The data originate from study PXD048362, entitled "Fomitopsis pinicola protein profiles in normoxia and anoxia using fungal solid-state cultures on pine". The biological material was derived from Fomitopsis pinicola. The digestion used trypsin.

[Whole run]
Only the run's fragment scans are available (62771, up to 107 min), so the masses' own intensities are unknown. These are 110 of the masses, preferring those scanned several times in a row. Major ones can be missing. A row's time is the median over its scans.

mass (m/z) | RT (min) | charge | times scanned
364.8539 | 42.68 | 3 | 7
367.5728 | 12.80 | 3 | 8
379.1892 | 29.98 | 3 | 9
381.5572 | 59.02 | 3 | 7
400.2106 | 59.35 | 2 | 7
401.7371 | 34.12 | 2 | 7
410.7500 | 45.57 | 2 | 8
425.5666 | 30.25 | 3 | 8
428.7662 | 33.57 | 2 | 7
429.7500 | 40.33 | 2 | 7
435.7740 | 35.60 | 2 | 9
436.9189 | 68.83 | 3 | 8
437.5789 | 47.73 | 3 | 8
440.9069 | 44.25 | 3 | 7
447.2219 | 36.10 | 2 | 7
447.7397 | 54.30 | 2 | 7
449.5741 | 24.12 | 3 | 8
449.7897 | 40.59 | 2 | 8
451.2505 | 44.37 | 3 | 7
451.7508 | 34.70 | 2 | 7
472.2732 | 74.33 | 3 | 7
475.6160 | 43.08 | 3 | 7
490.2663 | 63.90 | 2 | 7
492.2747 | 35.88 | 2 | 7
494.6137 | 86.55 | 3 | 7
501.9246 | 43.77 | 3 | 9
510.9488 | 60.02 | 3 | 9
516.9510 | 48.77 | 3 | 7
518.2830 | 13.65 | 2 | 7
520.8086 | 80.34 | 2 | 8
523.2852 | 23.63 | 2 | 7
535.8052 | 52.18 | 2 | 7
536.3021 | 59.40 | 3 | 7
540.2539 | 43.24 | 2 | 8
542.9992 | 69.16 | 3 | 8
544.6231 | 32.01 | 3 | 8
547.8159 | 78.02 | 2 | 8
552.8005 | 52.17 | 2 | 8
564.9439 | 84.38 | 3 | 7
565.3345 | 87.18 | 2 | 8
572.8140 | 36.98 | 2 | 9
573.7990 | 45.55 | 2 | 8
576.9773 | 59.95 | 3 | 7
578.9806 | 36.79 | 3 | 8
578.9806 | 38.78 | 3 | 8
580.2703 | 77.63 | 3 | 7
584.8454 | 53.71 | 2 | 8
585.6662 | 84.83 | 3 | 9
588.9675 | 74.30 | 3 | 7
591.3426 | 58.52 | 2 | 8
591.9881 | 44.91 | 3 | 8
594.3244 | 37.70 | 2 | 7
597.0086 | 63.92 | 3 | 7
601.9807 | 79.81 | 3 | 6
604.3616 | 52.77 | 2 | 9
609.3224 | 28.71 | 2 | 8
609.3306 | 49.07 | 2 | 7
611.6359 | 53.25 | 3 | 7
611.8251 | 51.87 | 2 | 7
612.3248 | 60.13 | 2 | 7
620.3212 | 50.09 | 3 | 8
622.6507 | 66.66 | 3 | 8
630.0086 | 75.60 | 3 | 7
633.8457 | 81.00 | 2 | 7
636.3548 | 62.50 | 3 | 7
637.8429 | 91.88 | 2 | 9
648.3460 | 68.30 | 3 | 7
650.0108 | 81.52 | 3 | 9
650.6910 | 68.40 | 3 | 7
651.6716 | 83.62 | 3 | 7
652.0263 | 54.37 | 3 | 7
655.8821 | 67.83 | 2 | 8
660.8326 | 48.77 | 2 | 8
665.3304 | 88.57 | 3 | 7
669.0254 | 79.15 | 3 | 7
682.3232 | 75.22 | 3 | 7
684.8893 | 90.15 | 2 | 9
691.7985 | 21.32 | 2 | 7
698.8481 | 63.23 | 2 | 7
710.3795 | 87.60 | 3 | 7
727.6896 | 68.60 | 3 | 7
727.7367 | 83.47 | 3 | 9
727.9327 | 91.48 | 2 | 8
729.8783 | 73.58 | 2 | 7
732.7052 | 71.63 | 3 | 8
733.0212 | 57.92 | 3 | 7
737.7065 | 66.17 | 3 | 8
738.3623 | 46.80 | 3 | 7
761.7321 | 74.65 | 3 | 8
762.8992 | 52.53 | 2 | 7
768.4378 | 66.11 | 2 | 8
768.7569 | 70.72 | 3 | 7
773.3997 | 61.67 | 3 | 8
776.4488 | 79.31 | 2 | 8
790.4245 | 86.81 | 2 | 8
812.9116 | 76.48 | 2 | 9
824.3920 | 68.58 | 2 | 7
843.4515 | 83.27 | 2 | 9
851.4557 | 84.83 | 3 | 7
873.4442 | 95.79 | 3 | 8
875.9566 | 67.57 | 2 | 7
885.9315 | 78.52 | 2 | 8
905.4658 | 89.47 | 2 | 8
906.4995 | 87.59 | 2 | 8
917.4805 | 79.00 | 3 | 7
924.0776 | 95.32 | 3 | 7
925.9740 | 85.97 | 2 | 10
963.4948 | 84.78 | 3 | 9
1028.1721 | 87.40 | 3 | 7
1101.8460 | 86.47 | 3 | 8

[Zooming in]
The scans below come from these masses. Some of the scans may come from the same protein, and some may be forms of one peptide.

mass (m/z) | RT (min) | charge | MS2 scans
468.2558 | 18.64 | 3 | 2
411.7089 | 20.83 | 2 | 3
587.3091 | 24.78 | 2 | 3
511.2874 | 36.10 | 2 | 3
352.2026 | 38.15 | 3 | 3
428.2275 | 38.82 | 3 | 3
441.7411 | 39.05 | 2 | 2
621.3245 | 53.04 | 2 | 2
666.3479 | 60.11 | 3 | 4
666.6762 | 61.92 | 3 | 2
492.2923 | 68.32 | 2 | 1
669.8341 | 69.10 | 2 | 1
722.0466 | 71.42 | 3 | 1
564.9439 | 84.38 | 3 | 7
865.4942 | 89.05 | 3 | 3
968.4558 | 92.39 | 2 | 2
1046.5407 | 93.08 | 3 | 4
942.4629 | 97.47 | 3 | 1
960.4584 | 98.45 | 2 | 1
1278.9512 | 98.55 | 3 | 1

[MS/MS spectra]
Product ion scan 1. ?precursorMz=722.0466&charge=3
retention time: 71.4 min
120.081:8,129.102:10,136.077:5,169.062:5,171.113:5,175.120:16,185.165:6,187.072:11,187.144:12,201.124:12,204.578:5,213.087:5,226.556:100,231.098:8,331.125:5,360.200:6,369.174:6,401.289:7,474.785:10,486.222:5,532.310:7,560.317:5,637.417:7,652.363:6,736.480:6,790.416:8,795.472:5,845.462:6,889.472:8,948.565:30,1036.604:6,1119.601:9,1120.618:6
Best match: EGLSSIVETEGNPDVHVILR
Estimated probability: 90%
Other contenders: none found
Ion assignments:
120.081:8 ?,129.102:10 ?,136.077:5 ?,169.062:5 b2-18,171.113:5 ?,175.120:16 y1,185.165:6 ?,187.072:11 b2,187.144:12 ?,201.124:12 ?,204.578:5 ?,213.087:5 ?,226.556:100 ?,231.098:8 ?,331.125:5 ?,360.200:6 ?,369.174:6 b4-18,401.289:7 y3,474.785:10 y8(2+),486.222:5 ?,532.310:7 ?,560.317:5 y10(2+),637.417:7 y5,652.363:6 ?,736.480:6 y6,790.416:8 ?,795.472:5 ?,845.462:6 ?,889.472:8 y16(2+),948.565:30 y8,1036.604:6 ?,1119.601:9 ?,1120.618:6 ?

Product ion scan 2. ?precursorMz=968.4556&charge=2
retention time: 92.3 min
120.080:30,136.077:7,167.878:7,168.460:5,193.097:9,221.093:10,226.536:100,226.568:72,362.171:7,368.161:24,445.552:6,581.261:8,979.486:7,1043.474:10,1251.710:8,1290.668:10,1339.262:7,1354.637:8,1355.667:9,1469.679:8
Best match: GYFVDPTIFTDVTADM(ox)K
Estimated probability: 90%
Other contenders: none found
Ion assignments:
120.080:30 immonium F,136.077:7 immonium Y,167.878:7 ?,168.460:5 ?,193.097:9 a2,221.093:10 b2,226.536:100 ?,226.568:72 ?,362.171:7 int. FVD,368.161:24 b3,445.552:6 ?,581.261:8 y5,979.486:7 ?,1043.474:10 y9,1251.710:8 ?,1290.668:10 y12-64,1339.262:7 ?,1354.637:8 y12,1355.667:9 b12,1469.679:8 y13

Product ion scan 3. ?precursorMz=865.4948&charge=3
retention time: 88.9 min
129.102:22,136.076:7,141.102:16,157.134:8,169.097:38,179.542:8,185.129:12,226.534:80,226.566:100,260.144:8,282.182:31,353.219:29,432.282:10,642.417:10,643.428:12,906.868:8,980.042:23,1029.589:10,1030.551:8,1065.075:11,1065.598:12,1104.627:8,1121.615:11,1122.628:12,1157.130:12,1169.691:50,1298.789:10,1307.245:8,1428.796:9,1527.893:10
Best match: IAPALAVGC(cam)TIVMKPSELTPLTALK
Estimated probability: 90%
Other contenders: none found
Ion assignments:
129.102:22 y1-18,136.076:7 ?,141.102:16 ?,157.134:8 a2,169.097:38 ?,179.542:8 ?,185.129:12 b2,226.534:80 ?,226.566:100 ?,260.144:8 ?,282.182:31 b3,353.219:29 b4,432.282:10 y4,642.417:10 y6,643.428:12 ?,906.868:8 ?,980.042:23 y18(2+),1029.589:10 y19(2+),1030.551:8 ?,1065.075:11 y20(2+),1065.598:12 ?,1104.627:8 ?,1121.615:11 y21(2+),1122.628:12 ?,1157.130:12 y22(2+),1169.691:50 y11,1298.789:10 ?,1307.245:8 ?,1428.796:9 y13,1527.893:10 y14

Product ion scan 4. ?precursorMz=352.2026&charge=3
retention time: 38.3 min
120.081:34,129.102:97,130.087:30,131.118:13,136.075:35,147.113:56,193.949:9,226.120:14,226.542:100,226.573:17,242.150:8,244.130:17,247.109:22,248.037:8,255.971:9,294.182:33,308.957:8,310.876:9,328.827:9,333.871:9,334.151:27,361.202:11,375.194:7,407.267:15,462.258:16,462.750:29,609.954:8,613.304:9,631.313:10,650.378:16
Best match: IQYDKIFK
Estimated probability: 98%
Other contenders: none found
Ion assignments:
120.081:34 immonium F,129.102:97 y1-18,130.087:30 y1-17,131.118:13 ?,136.075:35 immonium Y,147.113:56 y1,193.949:9 ?,226.120:14 ?,226.542:100 ?,226.573:17 ?,242.150:8 b2,244.130:17 int. DK,247.109:22 ?,248.037:8 ?,255.971:9 ?,294.182:33 y2,308.957:8 ?,310.876:9 ?,328.827:9 ?,333.871:9 ?,334.151:27 ?,361.202:11 ?,375.194:7 ?,407.267:15 y3,462.258:16 y7-18(2+),462.750:29 y7-17(2+),609.954:8 ?,613.304:9 ?,631.313:10 b5-17,650.378:16 y5

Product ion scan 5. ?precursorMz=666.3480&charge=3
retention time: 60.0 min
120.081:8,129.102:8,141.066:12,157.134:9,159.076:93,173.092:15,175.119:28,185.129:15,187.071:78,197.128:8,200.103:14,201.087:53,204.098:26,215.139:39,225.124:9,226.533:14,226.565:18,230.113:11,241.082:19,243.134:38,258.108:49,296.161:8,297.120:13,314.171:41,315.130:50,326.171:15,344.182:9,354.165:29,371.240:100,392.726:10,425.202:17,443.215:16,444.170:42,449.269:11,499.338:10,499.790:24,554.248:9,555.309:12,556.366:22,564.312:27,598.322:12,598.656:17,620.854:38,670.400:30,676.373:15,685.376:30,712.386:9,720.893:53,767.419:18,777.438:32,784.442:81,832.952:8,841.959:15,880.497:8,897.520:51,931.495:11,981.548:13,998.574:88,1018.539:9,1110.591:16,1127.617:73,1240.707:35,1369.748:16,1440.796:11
Best match: DAQELAELETLNNGKPVR
Estimated probability: 99%
Other contenders: none found
Ion assignments:
120.081:8 ?,129.102:8 ?,141.066:12 ?,157.134:9 int. LA-28,159.076:93 a2,173.092:15 int. AE-28,175.119:28 y1,185.129:15 int. LA,187.071:78 b2,197.128:8 int. PV,200.103:14 int. AQ,201.087:53 int. AE,204.098:26 ?,215.139:39 int. TL,225.124:9 int. EL-18,226.533:14 ?,226.565:18 ?,230.113:11 int. QE-28,241.082:19 ?,243.134:38 int. EL,258.108:49 int. QE,296.161:8 int. ELA-18,297.120:13 b3-18,314.171:41 int. ELA,315.130:50 b3,326.171:15 int. LET-18,344.182:9 int. LET,354.165:29 ?,371.240:100 y3,392.726:10 y7(2+),425.202:17 ?,443.215:16 int. ELAE,444.170:42 b4,449.269:11 y8(2+),499.338:10 y4,499.790:24 y9(2+),554.248:9 ?,555.309:12 y10-18(2+),556.366:22 ?,564.312:27 y10(2+),598.322:12 ?,598.656:17 ?,620.854:38 y11(2+),670.400:30 y6,676.373:15 y12-18(2+),685.376:30 y12(2+),712.386:9 y13-17(2+),720.893:53 y13(2+),767.419:18 y7-17,777.438:32 y14(2+),784.442:81 y7,832.952:8 y15-18(2+),841.959:15 y15(2+),880.497:8 y8-17,897.520:51 y8,931.495:11 ?,981.548:13 y9-17,998.574:88 y9,1018.539:9 ?,1110.591:16 y10-17,1127.617:73 y10,1240.707:35 y11,1369.748:16 y12,1440.796:11 y13

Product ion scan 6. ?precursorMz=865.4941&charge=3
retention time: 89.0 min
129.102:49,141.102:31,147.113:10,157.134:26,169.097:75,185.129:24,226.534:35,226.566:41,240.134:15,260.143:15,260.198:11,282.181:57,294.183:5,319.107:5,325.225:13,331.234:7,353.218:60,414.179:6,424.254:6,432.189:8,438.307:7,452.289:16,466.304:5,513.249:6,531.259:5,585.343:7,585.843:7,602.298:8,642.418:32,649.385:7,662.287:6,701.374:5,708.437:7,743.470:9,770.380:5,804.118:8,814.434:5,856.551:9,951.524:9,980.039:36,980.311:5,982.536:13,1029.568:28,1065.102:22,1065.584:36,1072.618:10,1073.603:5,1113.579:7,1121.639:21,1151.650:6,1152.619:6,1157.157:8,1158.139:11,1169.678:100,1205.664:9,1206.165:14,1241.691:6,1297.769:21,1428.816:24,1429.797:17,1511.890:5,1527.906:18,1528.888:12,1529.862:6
Same precursor as scan 3 and at about the same time. Recurring here: that scan's b4, y6, y11, y13, y14, y18(2+), y19(2+) and y21(2+).
Best match: IAPALAVGC(cam)TIVMKPSELTPLTALK
Estimated probability: 99%
Other contenders: none found
Ion assignments:
129.102:49 y1-18,141.102:31 int. AP-28,147.113:10 y1,157.134:26 a2,169.097:75 int. AP,185.129:24 b2,226.534:35 ?,226.566:41 ?,240.134:15 int. APA,260.143:15 int. MK,260.198:11 y2,282.181:57 b3,294.183:5 ?,319.107:5 int. GC(cam)T,325.225:13 a4,331.234:7 y3,353.218:60 b4,414.179:6 ?,424.254:6 ?,432.189:8 int. GC(cam)TI,438.307:7 a5,452.289:16 int. PALAV,466.304:5 b5,513.249:6 ?,531.259:5 ?,585.343:7 y11(2+),585.843:7 y11(2+)+i,602.298:8 ?,642.418:32 y6,649.385:7 y12(2+),662.287:6 ?,701.374:5 ?,708.437:7 ?,743.470:9 y7,770.380:5 ?,804.118:8 y23(3+),814.434:5 ?,856.551:9 y8,951.524:9 y17(2+),980.039:36 y18(2+),980.311:5 ?,982.536:13 ?,1029.568:28 y19(2+),1065.102:22 y20(2+),1065.584:36 ?,1072.618:10 y10,1073.603:5 b21-17(2+),1113.579:7 ?,1121.639:21 y21(2+),1151.650:6 y11-18,1152.619:6 ?,1157.157:8 y22(2+),1158.139:11 ?,1169.678:100 y11,1205.664:9 y23(2+),1206.165:14 y23(2+)+i,1241.691:6 ?,1297.769:21 y12,1428.816:24 y13,1429.797:17 ?,1511.890:5 ?,1527.906:18 y14,1528.888:12 ?,1529.862:6 ?

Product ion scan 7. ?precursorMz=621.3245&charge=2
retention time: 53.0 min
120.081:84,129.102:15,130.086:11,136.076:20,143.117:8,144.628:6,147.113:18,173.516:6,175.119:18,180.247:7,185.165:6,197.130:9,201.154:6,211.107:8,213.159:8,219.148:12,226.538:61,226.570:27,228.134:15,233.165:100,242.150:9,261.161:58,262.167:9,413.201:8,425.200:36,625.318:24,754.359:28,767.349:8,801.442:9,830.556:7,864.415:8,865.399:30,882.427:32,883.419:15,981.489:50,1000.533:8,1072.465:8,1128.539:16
Best match: LFVQESIYDK
Estimated probability: 99%
Other contenders: none found
Ion assignments:
120.081:84 immonium F,129.102:15 y1-18,130.086:11 y1-17,136.076:20 immonium Y,143.117:8 ?,144.628:6 ?,147.113:18 y1,173.516:6 ?,175.119:18 ?,180.247:7 ?,185.165:6 ?,197.130:9 ?,201.154:6 ?,211.107:8 ?,213.159:8 ?,219.148:12 ?,226.538:61 ?,226.570:27 ?,228.134:15 int. VQ,233.165:100 a2,242.150:9 ?,261.161:58 b2,262.167:9 ?,413.201:8 ?,425.200:36 y3,625.318:24 y5,754.359:28 y6,767.349:8 ?,801.442:9 ?,830.556:7 ?,864.415:8 y7-18,865.399:30 y7-17,882.427:32 y7,883.419:15 ?,981.489:50 y8,1000.533:8 ?,1072.465:8 ?,1128.539:16 y9

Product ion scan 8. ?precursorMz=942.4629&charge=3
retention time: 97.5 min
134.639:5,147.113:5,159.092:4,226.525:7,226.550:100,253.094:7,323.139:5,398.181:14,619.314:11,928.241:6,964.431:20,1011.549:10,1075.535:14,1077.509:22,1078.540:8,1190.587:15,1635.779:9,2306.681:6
Best match: HDPIGVC(cam)GQIIPWNYPIQM(ox)WAWK
Estimated probability: 90%
Other contenders: none found
Ion assignments:
134.639:5 ?,147.113:5 y1,159.092:4 immonium W,226.525:7 ?,226.550:100 ?,253.094:7 b2,323.139:5 ?,398.181:14 int. PWN,619.314:11 b6,928.241:6 ?,964.431:20 b9,1011.549:10 ?,1075.535:14 y8,1077.509:22 b10,1078.540:8 ?,1190.587:15 b11,1635.779:9 y12,2306.681:6 ?

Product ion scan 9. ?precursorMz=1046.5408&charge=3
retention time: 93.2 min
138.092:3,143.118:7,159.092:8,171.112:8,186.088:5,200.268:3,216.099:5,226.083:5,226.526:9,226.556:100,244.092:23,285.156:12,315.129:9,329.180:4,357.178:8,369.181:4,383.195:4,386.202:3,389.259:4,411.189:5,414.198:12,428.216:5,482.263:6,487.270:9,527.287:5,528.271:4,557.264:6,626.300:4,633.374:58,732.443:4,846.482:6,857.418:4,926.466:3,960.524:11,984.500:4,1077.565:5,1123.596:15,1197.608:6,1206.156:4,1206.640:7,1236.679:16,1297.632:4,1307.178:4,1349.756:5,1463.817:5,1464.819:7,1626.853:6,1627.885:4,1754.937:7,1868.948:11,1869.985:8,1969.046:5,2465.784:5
Best match: VANELEAGTVWVNQYNILYNNVPFGGKK
Estimated probability: 99%
Other contenders: none found
Ion assignments:
138.092:3 ?,143.118:7 a2,159.092:8 immonium W,171.112:8 b2,186.088:5 int. AN,200.268:3 ?,216.099:5 int. NE-28,226.083:5 int. NE-18,226.526:9 ?,226.556:100 ?,244.092:23 int. NE,285.156:12 b3,315.129:9 int. ANE,329.180:4 int. AGTV,357.178:8 int. NEL,369.181:4 ?,383.195:4 ?,386.202:3 a4,389.259:4 ?,411.189:5 ?,414.198:12 b4,428.216:5 int. ANEL,482.263:6 ?,487.270:9 int. PFGGK,527.287:5 b5,528.271:4 ?,557.264:6 ?,626.300:4 ?,633.374:58 y6,732.443:4 y7,846.482:6 y8,857.418:4 ?,926.466:3 y16-17(2+),960.524:11 y9,984.500:4 b10,1077.565:5 y18(2+),1123.596:15 y10,1197.608:6 y21-17(2+),1206.156:4 ?,1206.640:7 ?,1236.679:16 y11,1297.632:4 y23-17(2+),1307.178:4 ?,1349.756:5 y12,1463.817:5 y13,1464.819:7 y13+i,1626.853:6 y14,1627.885:4 ?,1754.937:7 y15,1868.948:11 y16,1869.985:8 ?,1969.046:5 ?,2465.784:5 ?

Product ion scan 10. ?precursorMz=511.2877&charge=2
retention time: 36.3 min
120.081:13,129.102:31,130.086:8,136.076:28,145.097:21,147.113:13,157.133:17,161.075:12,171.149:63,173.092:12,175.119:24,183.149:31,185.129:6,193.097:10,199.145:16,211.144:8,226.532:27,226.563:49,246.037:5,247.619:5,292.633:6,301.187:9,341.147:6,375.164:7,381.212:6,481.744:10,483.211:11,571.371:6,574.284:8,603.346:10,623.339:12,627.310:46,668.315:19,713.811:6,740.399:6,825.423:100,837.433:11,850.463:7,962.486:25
Best match: ALPIPNDGPK
Estimated probability: 99%
Other contenders: none found
Ion assignments:
120.081:13 ?,129.102:31 y1-18,130.086:8 y1-17,136.076:28 ?,145.097:21 ?,147.113:13 y1,157.133:17 a2,161.075:12 ?,171.149:63 ?,173.092:12 ?,175.119:24 ?,183.149:31 ?,185.129:6 b2,193.097:10 ?,199.145:16 ?,211.144:8 ?,226.532:27 ?,226.563:49 ?,246.037:5 ?,247.619:5 ?,292.633:6 ?,301.187:9 y3,341.147:6 ?,375.164:7 ?,381.212:6 ?,481.744:10 ?,483.211:11 ?,571.371:6 ?,574.284:8 ?,603.346:10 ?,623.339:12 ?,627.310:46 y6,668.315:19 ?,713.811:6 ?,740.399:6 y7,825.423:100 ?,837.433:11 ?,850.463:7 ?,962.486:25 ?

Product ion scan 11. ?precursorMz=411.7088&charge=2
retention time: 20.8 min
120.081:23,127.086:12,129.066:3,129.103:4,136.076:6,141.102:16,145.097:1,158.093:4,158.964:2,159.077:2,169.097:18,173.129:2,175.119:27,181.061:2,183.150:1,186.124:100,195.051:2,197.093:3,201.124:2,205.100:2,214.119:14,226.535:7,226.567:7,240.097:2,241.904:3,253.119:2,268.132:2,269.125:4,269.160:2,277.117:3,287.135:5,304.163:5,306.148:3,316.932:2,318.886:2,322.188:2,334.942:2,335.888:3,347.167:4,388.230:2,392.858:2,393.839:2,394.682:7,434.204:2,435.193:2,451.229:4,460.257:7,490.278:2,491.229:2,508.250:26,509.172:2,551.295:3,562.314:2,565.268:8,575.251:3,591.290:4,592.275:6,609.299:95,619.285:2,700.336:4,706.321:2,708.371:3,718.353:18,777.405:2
Best match: NVTGFER
Estimated probability: 99%
Other contenders: none found
Ion assignments:
120.081:23 immonium F,127.086:12 ?,129.066:3 ?,129.103:4 ?,136.076:6 ?,141.102:16 ?,145.097:1 ?,158.093:4 y1-17,158.964:2 ?,159.077:2 int. TG,169.097:18 ?,173.129:2 int. VT-28,175.119:27 y1,181.061:2 ?,183.150:1 ?,186.124:100 a2,195.051:2 ?,197.093:3 b2-17,201.124:2 int. VT,205.100:2 ?,214.119:14 b2,226.535:7 ?,226.567:7 ?,240.097:2 ?,241.904:3 ?,253.119:2 ?,268.132:2 ?,269.125:4 ?,269.160:2 ?,277.117:3 int. FE,287.135:5 y2-17,304.163:5 y2,306.148:3 int. TGF,316.932:2 ?,318.886:2 ?,322.188:2 ?,334.942:2 ?,335.888:3 ?,347.167:4 ?,388.230:2 ?,392.858:2 ?,393.839:2 ?,394.682:7 ?,434.204:2 y3-17,435.193:2 ?,451.229:4 y3,460.257:7 ?,490.278:2 ?,491.229:2 y4-17,508.250:26 y4,509.172:2 ?,551.295:3 ?,562.314:2 ?,565.268:8 ?,575.251:3 ?,591.290:4 y5-18,592.275:6 y5-17,609.299:95 y5,619.285:2 ?,700.336:4 ?,706.321:2 ?,708.371:3 y6,718.353:18 ?,777.405:2 ?

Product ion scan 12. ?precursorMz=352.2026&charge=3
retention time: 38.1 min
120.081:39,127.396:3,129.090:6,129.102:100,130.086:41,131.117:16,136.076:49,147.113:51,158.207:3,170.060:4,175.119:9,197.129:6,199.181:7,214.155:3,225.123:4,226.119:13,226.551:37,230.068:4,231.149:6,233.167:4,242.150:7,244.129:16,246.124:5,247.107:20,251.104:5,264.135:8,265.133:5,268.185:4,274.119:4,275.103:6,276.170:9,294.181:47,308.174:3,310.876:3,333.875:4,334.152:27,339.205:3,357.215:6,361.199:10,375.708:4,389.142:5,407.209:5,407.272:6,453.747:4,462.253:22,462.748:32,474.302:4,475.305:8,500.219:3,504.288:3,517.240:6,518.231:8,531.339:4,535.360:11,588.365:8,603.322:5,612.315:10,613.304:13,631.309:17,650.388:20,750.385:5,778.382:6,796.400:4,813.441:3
The same precursor as scan 4 and at about the same time. Recurring here: that scan's b2, y1, y2 and y5.
Best match: IQYDKIFK
Estimated probability: 99%
Other contenders: none found
Ion assignments:
120.081:39 immonium F,127.396:3 ?,129.090:6 ?,129.102:100 y1-18,130.086:41 y1-17,131.117:16 ?,136.076:49 immonium Y,147.113:51 y1,158.207:3 ?,170.060:4 ?,175.119:9 ?,197.129:6 ?,199.181:7 ?,214.155:3 a2,225.123:4 b2-17,226.119:13 ?,226.551:37 ?,230.068:4 ?,231.149:6 ?,233.167:4 ?,242.150:7 b2,244.129:16 int. DK,246.124:5 ?,247.107:20 ?,251.104:5 ?,264.135:8 ?,265.133:5 ?,268.185:4 y4(2+),274.119:4 ?,275.103:6 ?,276.170:9 y2-18,294.181:47 y2,308.174:3 ?,310.876:3 ?,333.875:4 ?,334.152:27 ?,339.205:3 ?,357.215:6 int. DKI,361.199:10 ?,375.708:4 ?,389.142:5 ?,407.209:5 ?,407.272:6 ?,453.747:4 ?,462.253:22 y7-18(2+),462.748:32 y7-17(2+),474.302:4 ?,475.305:8 ?,500.219:3 ?,504.288:3 ?,517.240:6 ?,518.231:8 ?,531.339:4 ?,535.360:11 y4,588.365:8 ?,603.322:5 ?,612.315:10 ?,613.304:13 ?,631.309:17 b5-17,650.388:20 y5,750.385:5 ?,778.382:6 ?,796.400:4 ?,813.441:3 ?

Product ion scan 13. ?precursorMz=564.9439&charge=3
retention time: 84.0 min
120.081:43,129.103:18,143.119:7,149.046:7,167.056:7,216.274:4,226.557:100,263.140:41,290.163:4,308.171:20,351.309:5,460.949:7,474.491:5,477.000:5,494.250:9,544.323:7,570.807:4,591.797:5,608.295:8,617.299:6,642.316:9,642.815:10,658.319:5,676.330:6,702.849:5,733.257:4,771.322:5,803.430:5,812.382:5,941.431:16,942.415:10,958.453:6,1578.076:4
Best match: AVHWNFGEKVDFPF
Estimated probability: 99%
Other contenders: none found
Ion assignments:
120.081:43 immonium F,129.103:18 ?,143.119:7 a2,149.046:7 ?,167.056:7 ?,216.274:4 ?,226.557:100 ?,263.140:41 y2,290.163:4 b3-18,308.171:20 b3,351.309:5 ?,460.949:7 ?,474.491:5 ?,477.000:5 ?,494.250:9 b4,544.323:7 ?,570.807:4 ?,591.797:5 ?,608.295:8 b5,617.299:6 ?,642.316:9 b11(2+),642.815:10 b11(2+)+i,658.319:5 ?,676.330:6 ?,702.849:5 ?,733.257:4 ?,771.322:5 ?,803.430:5 ?,812.382:5 b7,941.431:16 b8,942.415:10 ?,958.453:6 ?,1578.076:4 ?

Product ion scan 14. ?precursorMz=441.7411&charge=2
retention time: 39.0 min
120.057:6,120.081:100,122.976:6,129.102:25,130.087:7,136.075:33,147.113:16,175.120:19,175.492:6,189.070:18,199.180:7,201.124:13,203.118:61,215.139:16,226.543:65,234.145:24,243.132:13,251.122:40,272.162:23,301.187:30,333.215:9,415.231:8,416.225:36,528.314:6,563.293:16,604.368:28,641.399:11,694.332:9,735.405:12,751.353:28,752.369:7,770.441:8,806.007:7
Best match: FMSALVSK
Estimated probability: 90%
Other contenders: none found
Ion assignments:
120.057:6 ?,120.081:100 immonium F,122.976:6 ?,129.102:25 y1-18,130.087:7 y1-17,136.075:33 ?,147.113:16 y1,175.120:19 ?,175.492:6 ?,189.070:18 ?,199.180:7 ?,201.124:13 ?,203.118:61 ?,215.139:16 y4-17(2+),226.543:65 ?,234.145:24 y2,243.132:13 ?,251.122:40 a2,272.162:23 int. SAL,301.187:30 ?,333.215:9 y3,415.231:8 ?,416.225:36 ?,528.314:6 ?,563.293:16 ?,604.368:28 y6,641.399:11 ?,694.332:9 ?,735.405:12 y7,751.353:28 ?,752.369:7 ?,770.441:8 ?,806.007:7 ?
Probable second peptide in the scan: MGMFPSGR/2 at m/z 441.70, with 175.120 y1, 189.070 b2, 416.225 y4, 563.293 y5, 694.332 y6, 751.353 y7

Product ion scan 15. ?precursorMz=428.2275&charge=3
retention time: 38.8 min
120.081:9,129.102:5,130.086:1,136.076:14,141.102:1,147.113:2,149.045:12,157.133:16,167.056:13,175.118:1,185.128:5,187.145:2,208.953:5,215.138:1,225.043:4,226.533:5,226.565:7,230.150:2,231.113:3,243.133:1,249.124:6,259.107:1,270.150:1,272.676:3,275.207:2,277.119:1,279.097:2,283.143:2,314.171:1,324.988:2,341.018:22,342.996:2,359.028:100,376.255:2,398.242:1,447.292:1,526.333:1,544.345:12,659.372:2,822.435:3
Best match: ALEFYDPATKK
Estimated probability: 99%
Other contenders: none found
Ion assignments:
120.081:9 immonium F,129.102:5 y1-18,130.086:1 y1-17,136.076:14 immonium Y,141.102:1 ?,147.113:2 y1,149.045:12 ?,157.133:16 a2,167.056:13 ?,175.118:1 ?,185.128:5 b2,187.145:2 ?,208.953:5 ?,215.138:1 ?,225.043:4 ?,226.533:5 ?,226.565:7 ?,230.150:2 ?,231.113:3 ?,243.133:1 ?,249.124:6 ?,259.107:1 ?,270.150:1 ?,272.676:3 y5(2+),275.207:2 y2,277.119:1 ?,279.097:2 ?,283.143:2 ?,314.171:1 b3,324.988:2 ?,341.018:22 ?,342.996:2 ?,359.028:100 ?,376.255:2 y3,398.242:1 int. PATK,447.292:1 y4,526.333:1 y5-18,544.345:12 y5,659.372:2 y6,822.435:3 y7

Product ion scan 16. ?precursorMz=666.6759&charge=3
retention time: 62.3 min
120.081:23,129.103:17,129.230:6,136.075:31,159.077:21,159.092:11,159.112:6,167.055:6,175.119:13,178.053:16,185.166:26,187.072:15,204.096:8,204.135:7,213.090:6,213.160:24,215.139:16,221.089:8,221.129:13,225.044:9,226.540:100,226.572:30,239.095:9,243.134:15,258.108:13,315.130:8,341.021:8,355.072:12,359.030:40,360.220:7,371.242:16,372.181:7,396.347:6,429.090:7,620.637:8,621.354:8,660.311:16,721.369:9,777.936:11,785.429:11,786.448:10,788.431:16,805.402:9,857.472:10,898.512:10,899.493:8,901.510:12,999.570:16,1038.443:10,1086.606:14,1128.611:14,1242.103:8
Against scan 5, the neutral mass is about 0.98 Da heavier. The peaks in common include scan 5's b2, b3, y1 and y3. Shifted by that mass, divided by the ion's charge: that scan's y7 to 785.429, y8 to 898.512, y9 to 999.570, y10 to 1128.611, y11(2+) to 621.354.
Best match: DAQELAELETLNN(deam)GKPVR
Estimated probability: 85%
Other contenders: DAQELAELETLN(deam)NGKPVR, 15%
Same sequence; the site is what is uncertain.
Ion assignments (first sequence):
120.081:23 ?,129.103:17 ?,129.230:6 ?,136.075:31 ?,159.077:21 a2,159.092:11 ?,159.112:6 ?,167.055:6 ?,175.119:13 y1,178.053:16 ?,185.166:26 ?,187.072:15 b2,204.096:8 ?,204.135:7 ?,213.090:6 ?,213.160:24 ?,215.139:16 ?,221.089:8 ?,221.129:13 ?,225.044:9 ?,226.540:100 ?,226.572:30 ?,239.095:9 ?,243.134:15 ?,258.108:13 ?,315.130:8 b3,341.021:8 ?,355.072:12 ?,359.030:40 ?,360.220:7 ?,371.242:16 y3,372.181:7 int. ELE,396.347:6 ?,429.090:7 ?,620.637:8 ?,621.354:8 y11(2+),660.311:16 ?,721.369:9 ?,777.936:11 y14(2+),785.429:11 y7,786.448:10 ?,788.431:16 ?,805.402:9 b15-18(2+),857.472:10 ?,898.512:10 y8,899.493:8 ?,901.510:12 ?,999.570:16 y9,1038.443:10 ?,1086.606:14 ?,1128.611:14 y10,1242.103:8 ?

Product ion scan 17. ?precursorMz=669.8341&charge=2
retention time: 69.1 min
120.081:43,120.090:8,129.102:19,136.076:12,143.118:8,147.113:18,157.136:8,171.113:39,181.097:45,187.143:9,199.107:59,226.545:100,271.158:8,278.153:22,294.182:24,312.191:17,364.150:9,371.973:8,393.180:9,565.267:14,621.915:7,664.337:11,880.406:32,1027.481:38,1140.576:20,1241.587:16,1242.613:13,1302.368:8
Best match: PTIFTDVTADMK
Estimated probability: 99%
Other contenders: none found
Ion assignments:
120.081:43 immonium F,120.090:8 ?,129.102:19 y1-18,136.076:12 ?,143.118:8 ?,147.113:18 y1,157.136:8 ?,171.113:39 a2,181.097:45 b2-18,187.143:9 ?,199.107:59 b2,226.545:100 ?,271.158:8 ?,278.153:22 y2,294.182:24 b3-18,312.191:17 b3,364.150:9 int. FTD,371.973:8 ?,393.180:9 y3,565.267:14 y5,621.915:7 ?,664.337:11 y6,880.406:32 y8,1027.481:38 y9,1140.576:20 y10,1241.587:16 y11,1242.613:13 ?,1302.368:8 ?

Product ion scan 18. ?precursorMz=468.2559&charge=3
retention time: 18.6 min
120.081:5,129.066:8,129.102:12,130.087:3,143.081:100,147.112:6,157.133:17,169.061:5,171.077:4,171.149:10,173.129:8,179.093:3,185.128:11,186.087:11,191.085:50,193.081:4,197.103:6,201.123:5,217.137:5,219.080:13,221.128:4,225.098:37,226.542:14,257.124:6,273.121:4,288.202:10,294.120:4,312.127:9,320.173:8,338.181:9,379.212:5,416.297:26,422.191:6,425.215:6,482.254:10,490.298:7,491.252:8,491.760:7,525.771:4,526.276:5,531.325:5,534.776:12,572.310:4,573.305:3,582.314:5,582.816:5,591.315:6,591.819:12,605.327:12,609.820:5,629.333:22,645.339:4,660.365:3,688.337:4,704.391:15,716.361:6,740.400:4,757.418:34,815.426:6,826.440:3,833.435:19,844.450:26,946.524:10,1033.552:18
Best match: IAGQSLEVDNKTK
Estimated probability: 99%
Other contenders: none found
Ion assignments:
120.081:5 ?,129.066:8 ?,129.102:12 y1-18,130.087:3 y1-17,143.081:100 ?,147.112:6 y1,157.133:17 a2,169.061:5 ?,171.077:4 ?,171.149:10 ?,173.129:8 ?,179.093:3 ?,185.128:11 b2,186.087:11 ?,191.085:50 ?,193.081:4 ?,197.103:6 ?,201.123:5 ?,217.137:5 ?,219.080:13 ?,221.128:4 ?,225.098:37 ?,226.542:14 ?,257.124:6 ?,273.121:4 ?,288.202:10 ?,294.120:4 ?,312.127:9 ?,320.173:8 ?,338.181:9 ?,379.212:5 ?,416.297:26 ?,422.191:6 ?,425.215:6 ?,482.254:10 ?,490.298:7 y4,491.252:8 ?,491.760:7 ?,525.771:4 ?,526.276:5 ?,531.325:5 ?,534.776:12 ?,572.310:4 y10-18(2+),573.305:3 ?,582.314:5 ?,582.816:5 ?,591.315:6 ?,591.819:12 ?,605.327:12 y5,609.820:5 y11(2+),629.333:22 ?,645.339:4 y12(2+),660.365:3 ?,688.337:4 ?,704.391:15 y6,716.361:6 ?,740.400:4 ?,757.418:34 ?,815.426:6 y7-18,826.440:3 ?,833.435:19 y7,844.450:26 ?,946.524:10 y8,1033.552:18 y9
Probable second peptide in the scan: SMISHSPEDLRK/3 at m/z 467.24, with 219.080 b2, 416.297 y3, 531.325 y4, 660.365 y5, 757.418 y6, 844.450 y7

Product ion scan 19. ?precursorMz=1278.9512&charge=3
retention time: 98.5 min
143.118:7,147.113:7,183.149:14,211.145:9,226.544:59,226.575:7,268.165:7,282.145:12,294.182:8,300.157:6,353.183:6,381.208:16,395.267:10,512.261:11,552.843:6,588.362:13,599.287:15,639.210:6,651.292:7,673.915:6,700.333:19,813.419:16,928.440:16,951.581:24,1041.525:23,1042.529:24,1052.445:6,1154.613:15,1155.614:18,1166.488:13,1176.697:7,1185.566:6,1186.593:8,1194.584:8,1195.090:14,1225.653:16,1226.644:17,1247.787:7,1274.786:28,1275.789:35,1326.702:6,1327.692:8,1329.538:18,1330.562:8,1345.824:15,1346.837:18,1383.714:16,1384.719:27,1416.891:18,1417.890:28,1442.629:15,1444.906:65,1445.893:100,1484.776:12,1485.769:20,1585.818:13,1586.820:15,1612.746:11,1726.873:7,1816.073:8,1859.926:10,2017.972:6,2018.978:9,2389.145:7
Best match: SPHIIFESADLDQATNWALLGILYNTGQDC(cam)TAGSR
Estimated probability: 60%
Other contenders: anything else, 40%
Ion assignments:
143.118:7 ?,147.113:7 ?,183.149:14 ?,211.145:9 ?,226.544:59 ?,226.575:7 ?,268.165:7 ?,282.145:12 ?,294.182:8 ?,300.157:6 ?,353.183:6 ?,381.208:16 ?,395.267:10 ?,512.261:11 ?,552.843:6 ?,588.362:13 ?,599.287:15 ?,639.210:6 ?,651.292:7 y6,673.915:6 ?,700.333:19 ?,813.419:16 ?,928.440:16 ?,951.581:24 ?,1041.525:23 ?,1042.529:24 ?,1052.445:6 y10,1154.613:15 ?,1155.614:18 ?,1166.488:13 y11,1176.697:7 ?,1185.566:6 ?,1186.593:8 ?,1194.584:8 ?,1195.090:14 ?,1225.653:16 ?,1226.644:17 ?,1247.787:7 ?,1274.786:28 ?,1275.789:35 ?,1326.702:6 ?,1327.692:8 ?,1329.538:18 y12,1330.562:8 ?,1345.824:15 ?,1346.837:18 ?,1383.714:16 b25-17(2+),1384.719:27 ?,1416.891:18 ?,1417.890:28 ?,1442.629:15 y13,1444.906:65 ?,1445.893:100 ?,1484.776:12 ?,1485.769:20 ?,1585.818:13 ?,1586.820:15 ?,1612.746:11 y15,1726.873:7 ?,1816.073:8 ?,1859.926:10 ?,2017.972:6 ?,2018.978:9 ?,2389.145:7 ?
Probable second peptide in the scan: GLPITEALRPLIAVPTTAGTGSETTGTAILDITSMSFK/3 at m/z 1277.69, with 147.113 y1, 268.165 b3, 294.182 y2, 599.287 y5, 700.333 y6, 813.419 y7, 1041.525 y9, 1154.613 y10, 1225.653 y11, 1274.786 b12, 1326.702 y12, 1345.824 b13, 1484.776 y14, 1585.818 y15

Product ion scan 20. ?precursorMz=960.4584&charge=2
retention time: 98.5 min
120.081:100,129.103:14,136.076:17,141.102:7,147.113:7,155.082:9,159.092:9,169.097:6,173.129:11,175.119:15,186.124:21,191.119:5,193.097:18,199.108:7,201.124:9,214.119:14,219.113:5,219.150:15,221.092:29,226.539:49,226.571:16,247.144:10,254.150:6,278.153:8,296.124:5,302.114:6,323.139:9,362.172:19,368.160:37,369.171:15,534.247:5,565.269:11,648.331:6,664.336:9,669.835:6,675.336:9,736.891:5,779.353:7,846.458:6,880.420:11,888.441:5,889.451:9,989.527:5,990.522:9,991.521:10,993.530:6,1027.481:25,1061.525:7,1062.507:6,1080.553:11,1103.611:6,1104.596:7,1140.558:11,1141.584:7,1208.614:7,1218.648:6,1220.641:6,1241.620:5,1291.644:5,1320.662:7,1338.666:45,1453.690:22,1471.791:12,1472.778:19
Relative to scan 2, this peptide measures about 15.99 Da lighter. Shared peaks include scan 2's b2 and b3. Moved by the same mass: scan 2's y5 to 565.269, y9 to 1027.481, y12 to 1338.666, y13 to 1453.690.
Best match: GYFVDPTIFTDVTADMK
Estimated probability: 99%
Other contenders: none found
Ion assignments:
120.081:100 immonium F,129.103:14 y1-18,136.076:17 immonium Y,141.102:7 ?,147.113:7 y1,155.082:9 ?,159.092:9 ?,169.097:6 ?,173.129:11 int. VT-28,175.119:15 ?,186.124:21 ?,191.119:5 ?,193.097:18 a2,199.108:7 int. PT,201.124:9 int. VT,214.119:14 ?,219.113:5 ?,219.150:15 int. FV-28,221.092:29 b2,226.539:49 ?,226.571:16 ?,247.144:10 int. FV,254.150:6 ?,278.153:8 y2,296.124:5 ?,302.114:6 ?,323.139:9 ?,362.172:19 int. FVD,368.160:37 b3,369.171:15 ?,534.247:5 ?,565.269:11 y5,648.331:6 ?,664.336:9 y6,669.835:6 y12(2+),675.336:9 int. PTIFTD,736.891:5 ?,779.353:7 y7,846.458:6 ?,880.420:11 y8,888.441:5 ?,889.451:9 ?,989.527:5 ?,990.522:9 ?,991.521:10 ?,993.530:6 ?,1027.481:25 y9,1061.525:7 ?,1062.507:6 ?,1080.553:11 ?,1103.611:6 ?,1104.596:7 ?,1140.558:11 y10,1141.584:7 ?,1208.614:7 ?,1218.648:6 ?,1220.641:6 ?,1241.620:5 y11,1291.644:5 ?,1320.662:7 y12-18,1338.666:45 y12,1453.690:22 y13,1471.791:12 ?,1472.778:19 ?

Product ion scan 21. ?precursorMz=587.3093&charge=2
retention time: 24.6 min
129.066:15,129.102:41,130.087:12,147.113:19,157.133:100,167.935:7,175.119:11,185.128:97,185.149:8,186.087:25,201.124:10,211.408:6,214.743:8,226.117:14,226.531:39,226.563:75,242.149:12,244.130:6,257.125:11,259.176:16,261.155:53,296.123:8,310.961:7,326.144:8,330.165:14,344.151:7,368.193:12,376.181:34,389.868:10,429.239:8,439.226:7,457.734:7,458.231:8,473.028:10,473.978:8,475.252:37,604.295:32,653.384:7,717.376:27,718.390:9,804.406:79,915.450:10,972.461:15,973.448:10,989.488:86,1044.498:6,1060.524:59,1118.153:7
Against scan 18, the neutral mass is about 229.14 Da lighter. The peaks in common include that scan's b2 and y1. Moved by the same mass: that scan's y4 to 261.155 (y2 here), y5 to 376.181 (y3 here), y6 to 475.252 (y4 here), y7 to 604.295 (y5 here), y8 to 717.376 (y6 here).
Best match: IAGQSLEVDNK
Estimated probability: 99%
Other contenders: none found
Ion assignments:
129.066:15 int. AG,129.102:41 y1-18,130.087:12 y1-17,147.113:19 y1,157.133:100 a2,167.935:7 ?,175.119:11 ?,185.128:97 b2,185.149:8 ?,186.087:25 int. GQ,201.124:10 int. SL,211.408:6 ?,214.743:8 ?,226.117:14 ?,226.531:39 ?,226.563:75 ?,242.149:12 b3,244.130:6 y2-17,257.125:11 int. AGQ,259.176:16 ?,261.155:53 y2,296.123:8 ?,310.961:7 ?,326.144:8 ?,330.165:14 int. SLE,344.151:7 ?,368.193:12 ?,376.181:34 y3,389.868:10 ?,429.239:8 ?,439.226:7 b5-18,457.734:7 y8-18(2+),458.231:8 y8-18(2+)+i,473.028:10 ?,473.978:8 ?,475.252:37 y4,604.295:32 y5,653.384:7 ?,717.376:27 y6,718.390:9 ?,804.406:79 y7,915.450:10 ?,972.461:15 y9-17,973.448:10 ?,989.488:86 y9,1044.498:6 ?,1060.524:59 y10,1118.153:7 ?

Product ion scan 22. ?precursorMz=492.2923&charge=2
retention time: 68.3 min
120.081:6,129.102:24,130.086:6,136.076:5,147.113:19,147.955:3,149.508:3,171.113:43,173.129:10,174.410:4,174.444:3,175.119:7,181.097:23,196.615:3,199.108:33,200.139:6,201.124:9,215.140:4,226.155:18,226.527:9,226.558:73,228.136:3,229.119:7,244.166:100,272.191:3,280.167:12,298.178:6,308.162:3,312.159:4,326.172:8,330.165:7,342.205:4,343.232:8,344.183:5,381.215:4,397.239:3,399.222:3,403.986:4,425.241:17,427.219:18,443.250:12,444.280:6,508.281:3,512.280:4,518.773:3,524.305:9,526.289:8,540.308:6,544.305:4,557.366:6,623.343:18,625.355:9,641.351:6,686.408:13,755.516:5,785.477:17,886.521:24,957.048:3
Best match: PTVEITVPK
Estimated probability: 99%
Other contenders: none found
Ion assignments:
120.081:6 ?,129.102:24 y1-18,130.086:6 y1-17,136.076:5 ?,147.113:19 y1,147.955:3 ?,149.508:3 ?,171.113:43 a2,173.129:10 int. TV-28,174.410:4 ?,174.444:3 ?,175.119:7 ?,181.097:23 b2-18,196.615:3 ?,199.108:33 b2,200.139:6 ?,201.124:9 int. TV,215.140:4 int. IT,226.155:18 y2-18,226.527:9 ?,226.558:73 ?,228.136:3 ?,229.119:7 int. VE,244.166:100 y2,272.191:3 ?,280.167:12 b3-18,298.178:6 b3,308.162:3 ?,312.159:4 ?,326.172:8 int. EIT-18,330.165:7 int. TVE,342.205:4 int. VEI,343.232:8 y3,344.183:5 int. EIT,381.215:4 ?,397.239:3 ?,399.222:3 a4,403.986:4 ?,425.241:17 ?,427.219:18 b4,443.250:12 int. TVEI,444.280:6 y4,508.281:3 ?,512.280:4 ?,518.773:3 ?,524.305:9 ?,526.289:8 ?,540.308:6 b5,544.305:4 ?,557.366:6 y5,623.343:18 b6-18,625.355:9 ?,641.351:6 b6,686.408:13 y6,755.516:5 ?,785.477:17 y7,886.521:24 y8,957.048:3 ?

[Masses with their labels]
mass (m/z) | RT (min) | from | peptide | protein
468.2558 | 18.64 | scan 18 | IAGQSLEVDNKTK | Aldehyde dehydrogenase domain-containing protein (S8DXK2)
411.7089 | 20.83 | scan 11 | NVTGFER | Aldehyde dehydrogenase domain-containing protein (S8DXK2)
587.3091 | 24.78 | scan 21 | IAGQSLEVDNK | Aldehyde dehydrogenase domain-containing protein (S8DXK2)
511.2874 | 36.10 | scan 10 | ALPIPNDGPK | Nop domain-containing protein (A0A165SYV6)
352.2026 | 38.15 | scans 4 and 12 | IQYDKIFK | Aldehyde dehydrogenase domain-containing protein (S8DXK2)
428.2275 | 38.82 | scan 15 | ALEFYDPATKK | Dipeptidyl peptidase 3 (A0A165PES1)
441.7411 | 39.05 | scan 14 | FMSALVSK | Aldehyde dehydrogenase domain-containing protein (S8DXK2)
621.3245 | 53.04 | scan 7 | LFVQESIYDK | Aldehyde dehydrogenase domain-containing protein (S8DXK2)
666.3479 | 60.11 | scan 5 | DAQELAELETLNNGKPVR | Aldehyde dehydrogenase domain-containing protein (S8DXK2)
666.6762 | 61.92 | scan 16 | DAQELAELETLNN(deam)GKPVR (site uncertain) | Aldehyde dehydrogenase domain-containing protein (S8DXK2)
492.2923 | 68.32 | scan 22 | PTVEITVPK | Aldehyde dehydrogenase domain-containing protein (S8DXK2)
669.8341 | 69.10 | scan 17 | PTIFTDVTADMK | Aldehyde dehydrogenase domain-containing protein (S8DXK2)
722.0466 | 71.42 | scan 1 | EGLSSIVETEGNPDVHVILR | Phospho-2-dehydro-3-deoxyheptonate aldolase (S8EM33)
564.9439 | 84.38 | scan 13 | AVHWNFGEKVDFPF | Aldehyde dehydrogenase domain-containing protein (S8DXK2)
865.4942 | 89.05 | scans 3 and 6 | IAPALAVGC(cam)TIVMKPSELTPLTALK | Aldehyde dehydrogenase domain-containing protein (S8DXK2)
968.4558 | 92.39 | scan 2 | GYFVDPTIFTDVTADM(ox)K | Aldehyde dehydrogenase domain-containing protein (S8DXK2)
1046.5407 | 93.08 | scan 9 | VANELEAGTVWVNQYNILYNNVPFGGKK | Aldehyde dehydrogenase domain-containing protein (S8DXK2)
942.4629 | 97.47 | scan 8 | HDPIGVC(cam)GQIIPWNYPIQM(ox)WAWK | Aldehyde dehydrogenase domain-containing protein (S8DXK2)
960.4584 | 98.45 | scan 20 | GYFVDPTIFTDVTADMK | Aldehyde dehydrogenase domain-containing protein (S8DXK2)
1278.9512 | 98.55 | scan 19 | SPHIIFESADLDQATNWALLGILYNTGQDC(cam)TAGSR (uncertain) | Aldehyde dehydrogenase domain-containing protein (S8DXK2), if the peptide is right

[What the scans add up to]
- Scans 2, 3, 4, 5, 6, 7, 8, 9, 11, 12, 13, 14, 16, 17, 18, 20, 21 and 22: 14 peptides of Aldehyde dehydrogenase domain-containing protein (FOMPIDRAFT_1168103, S8DXK2, Fomitopsis schrenkii). These scans cover residues 4-12, 79-85, 99-116, 140-152, 158-205, 310-327, 350-357, 380-396, 444-471 and 492-505 of its 505 residues. Scan 19 may belong here too.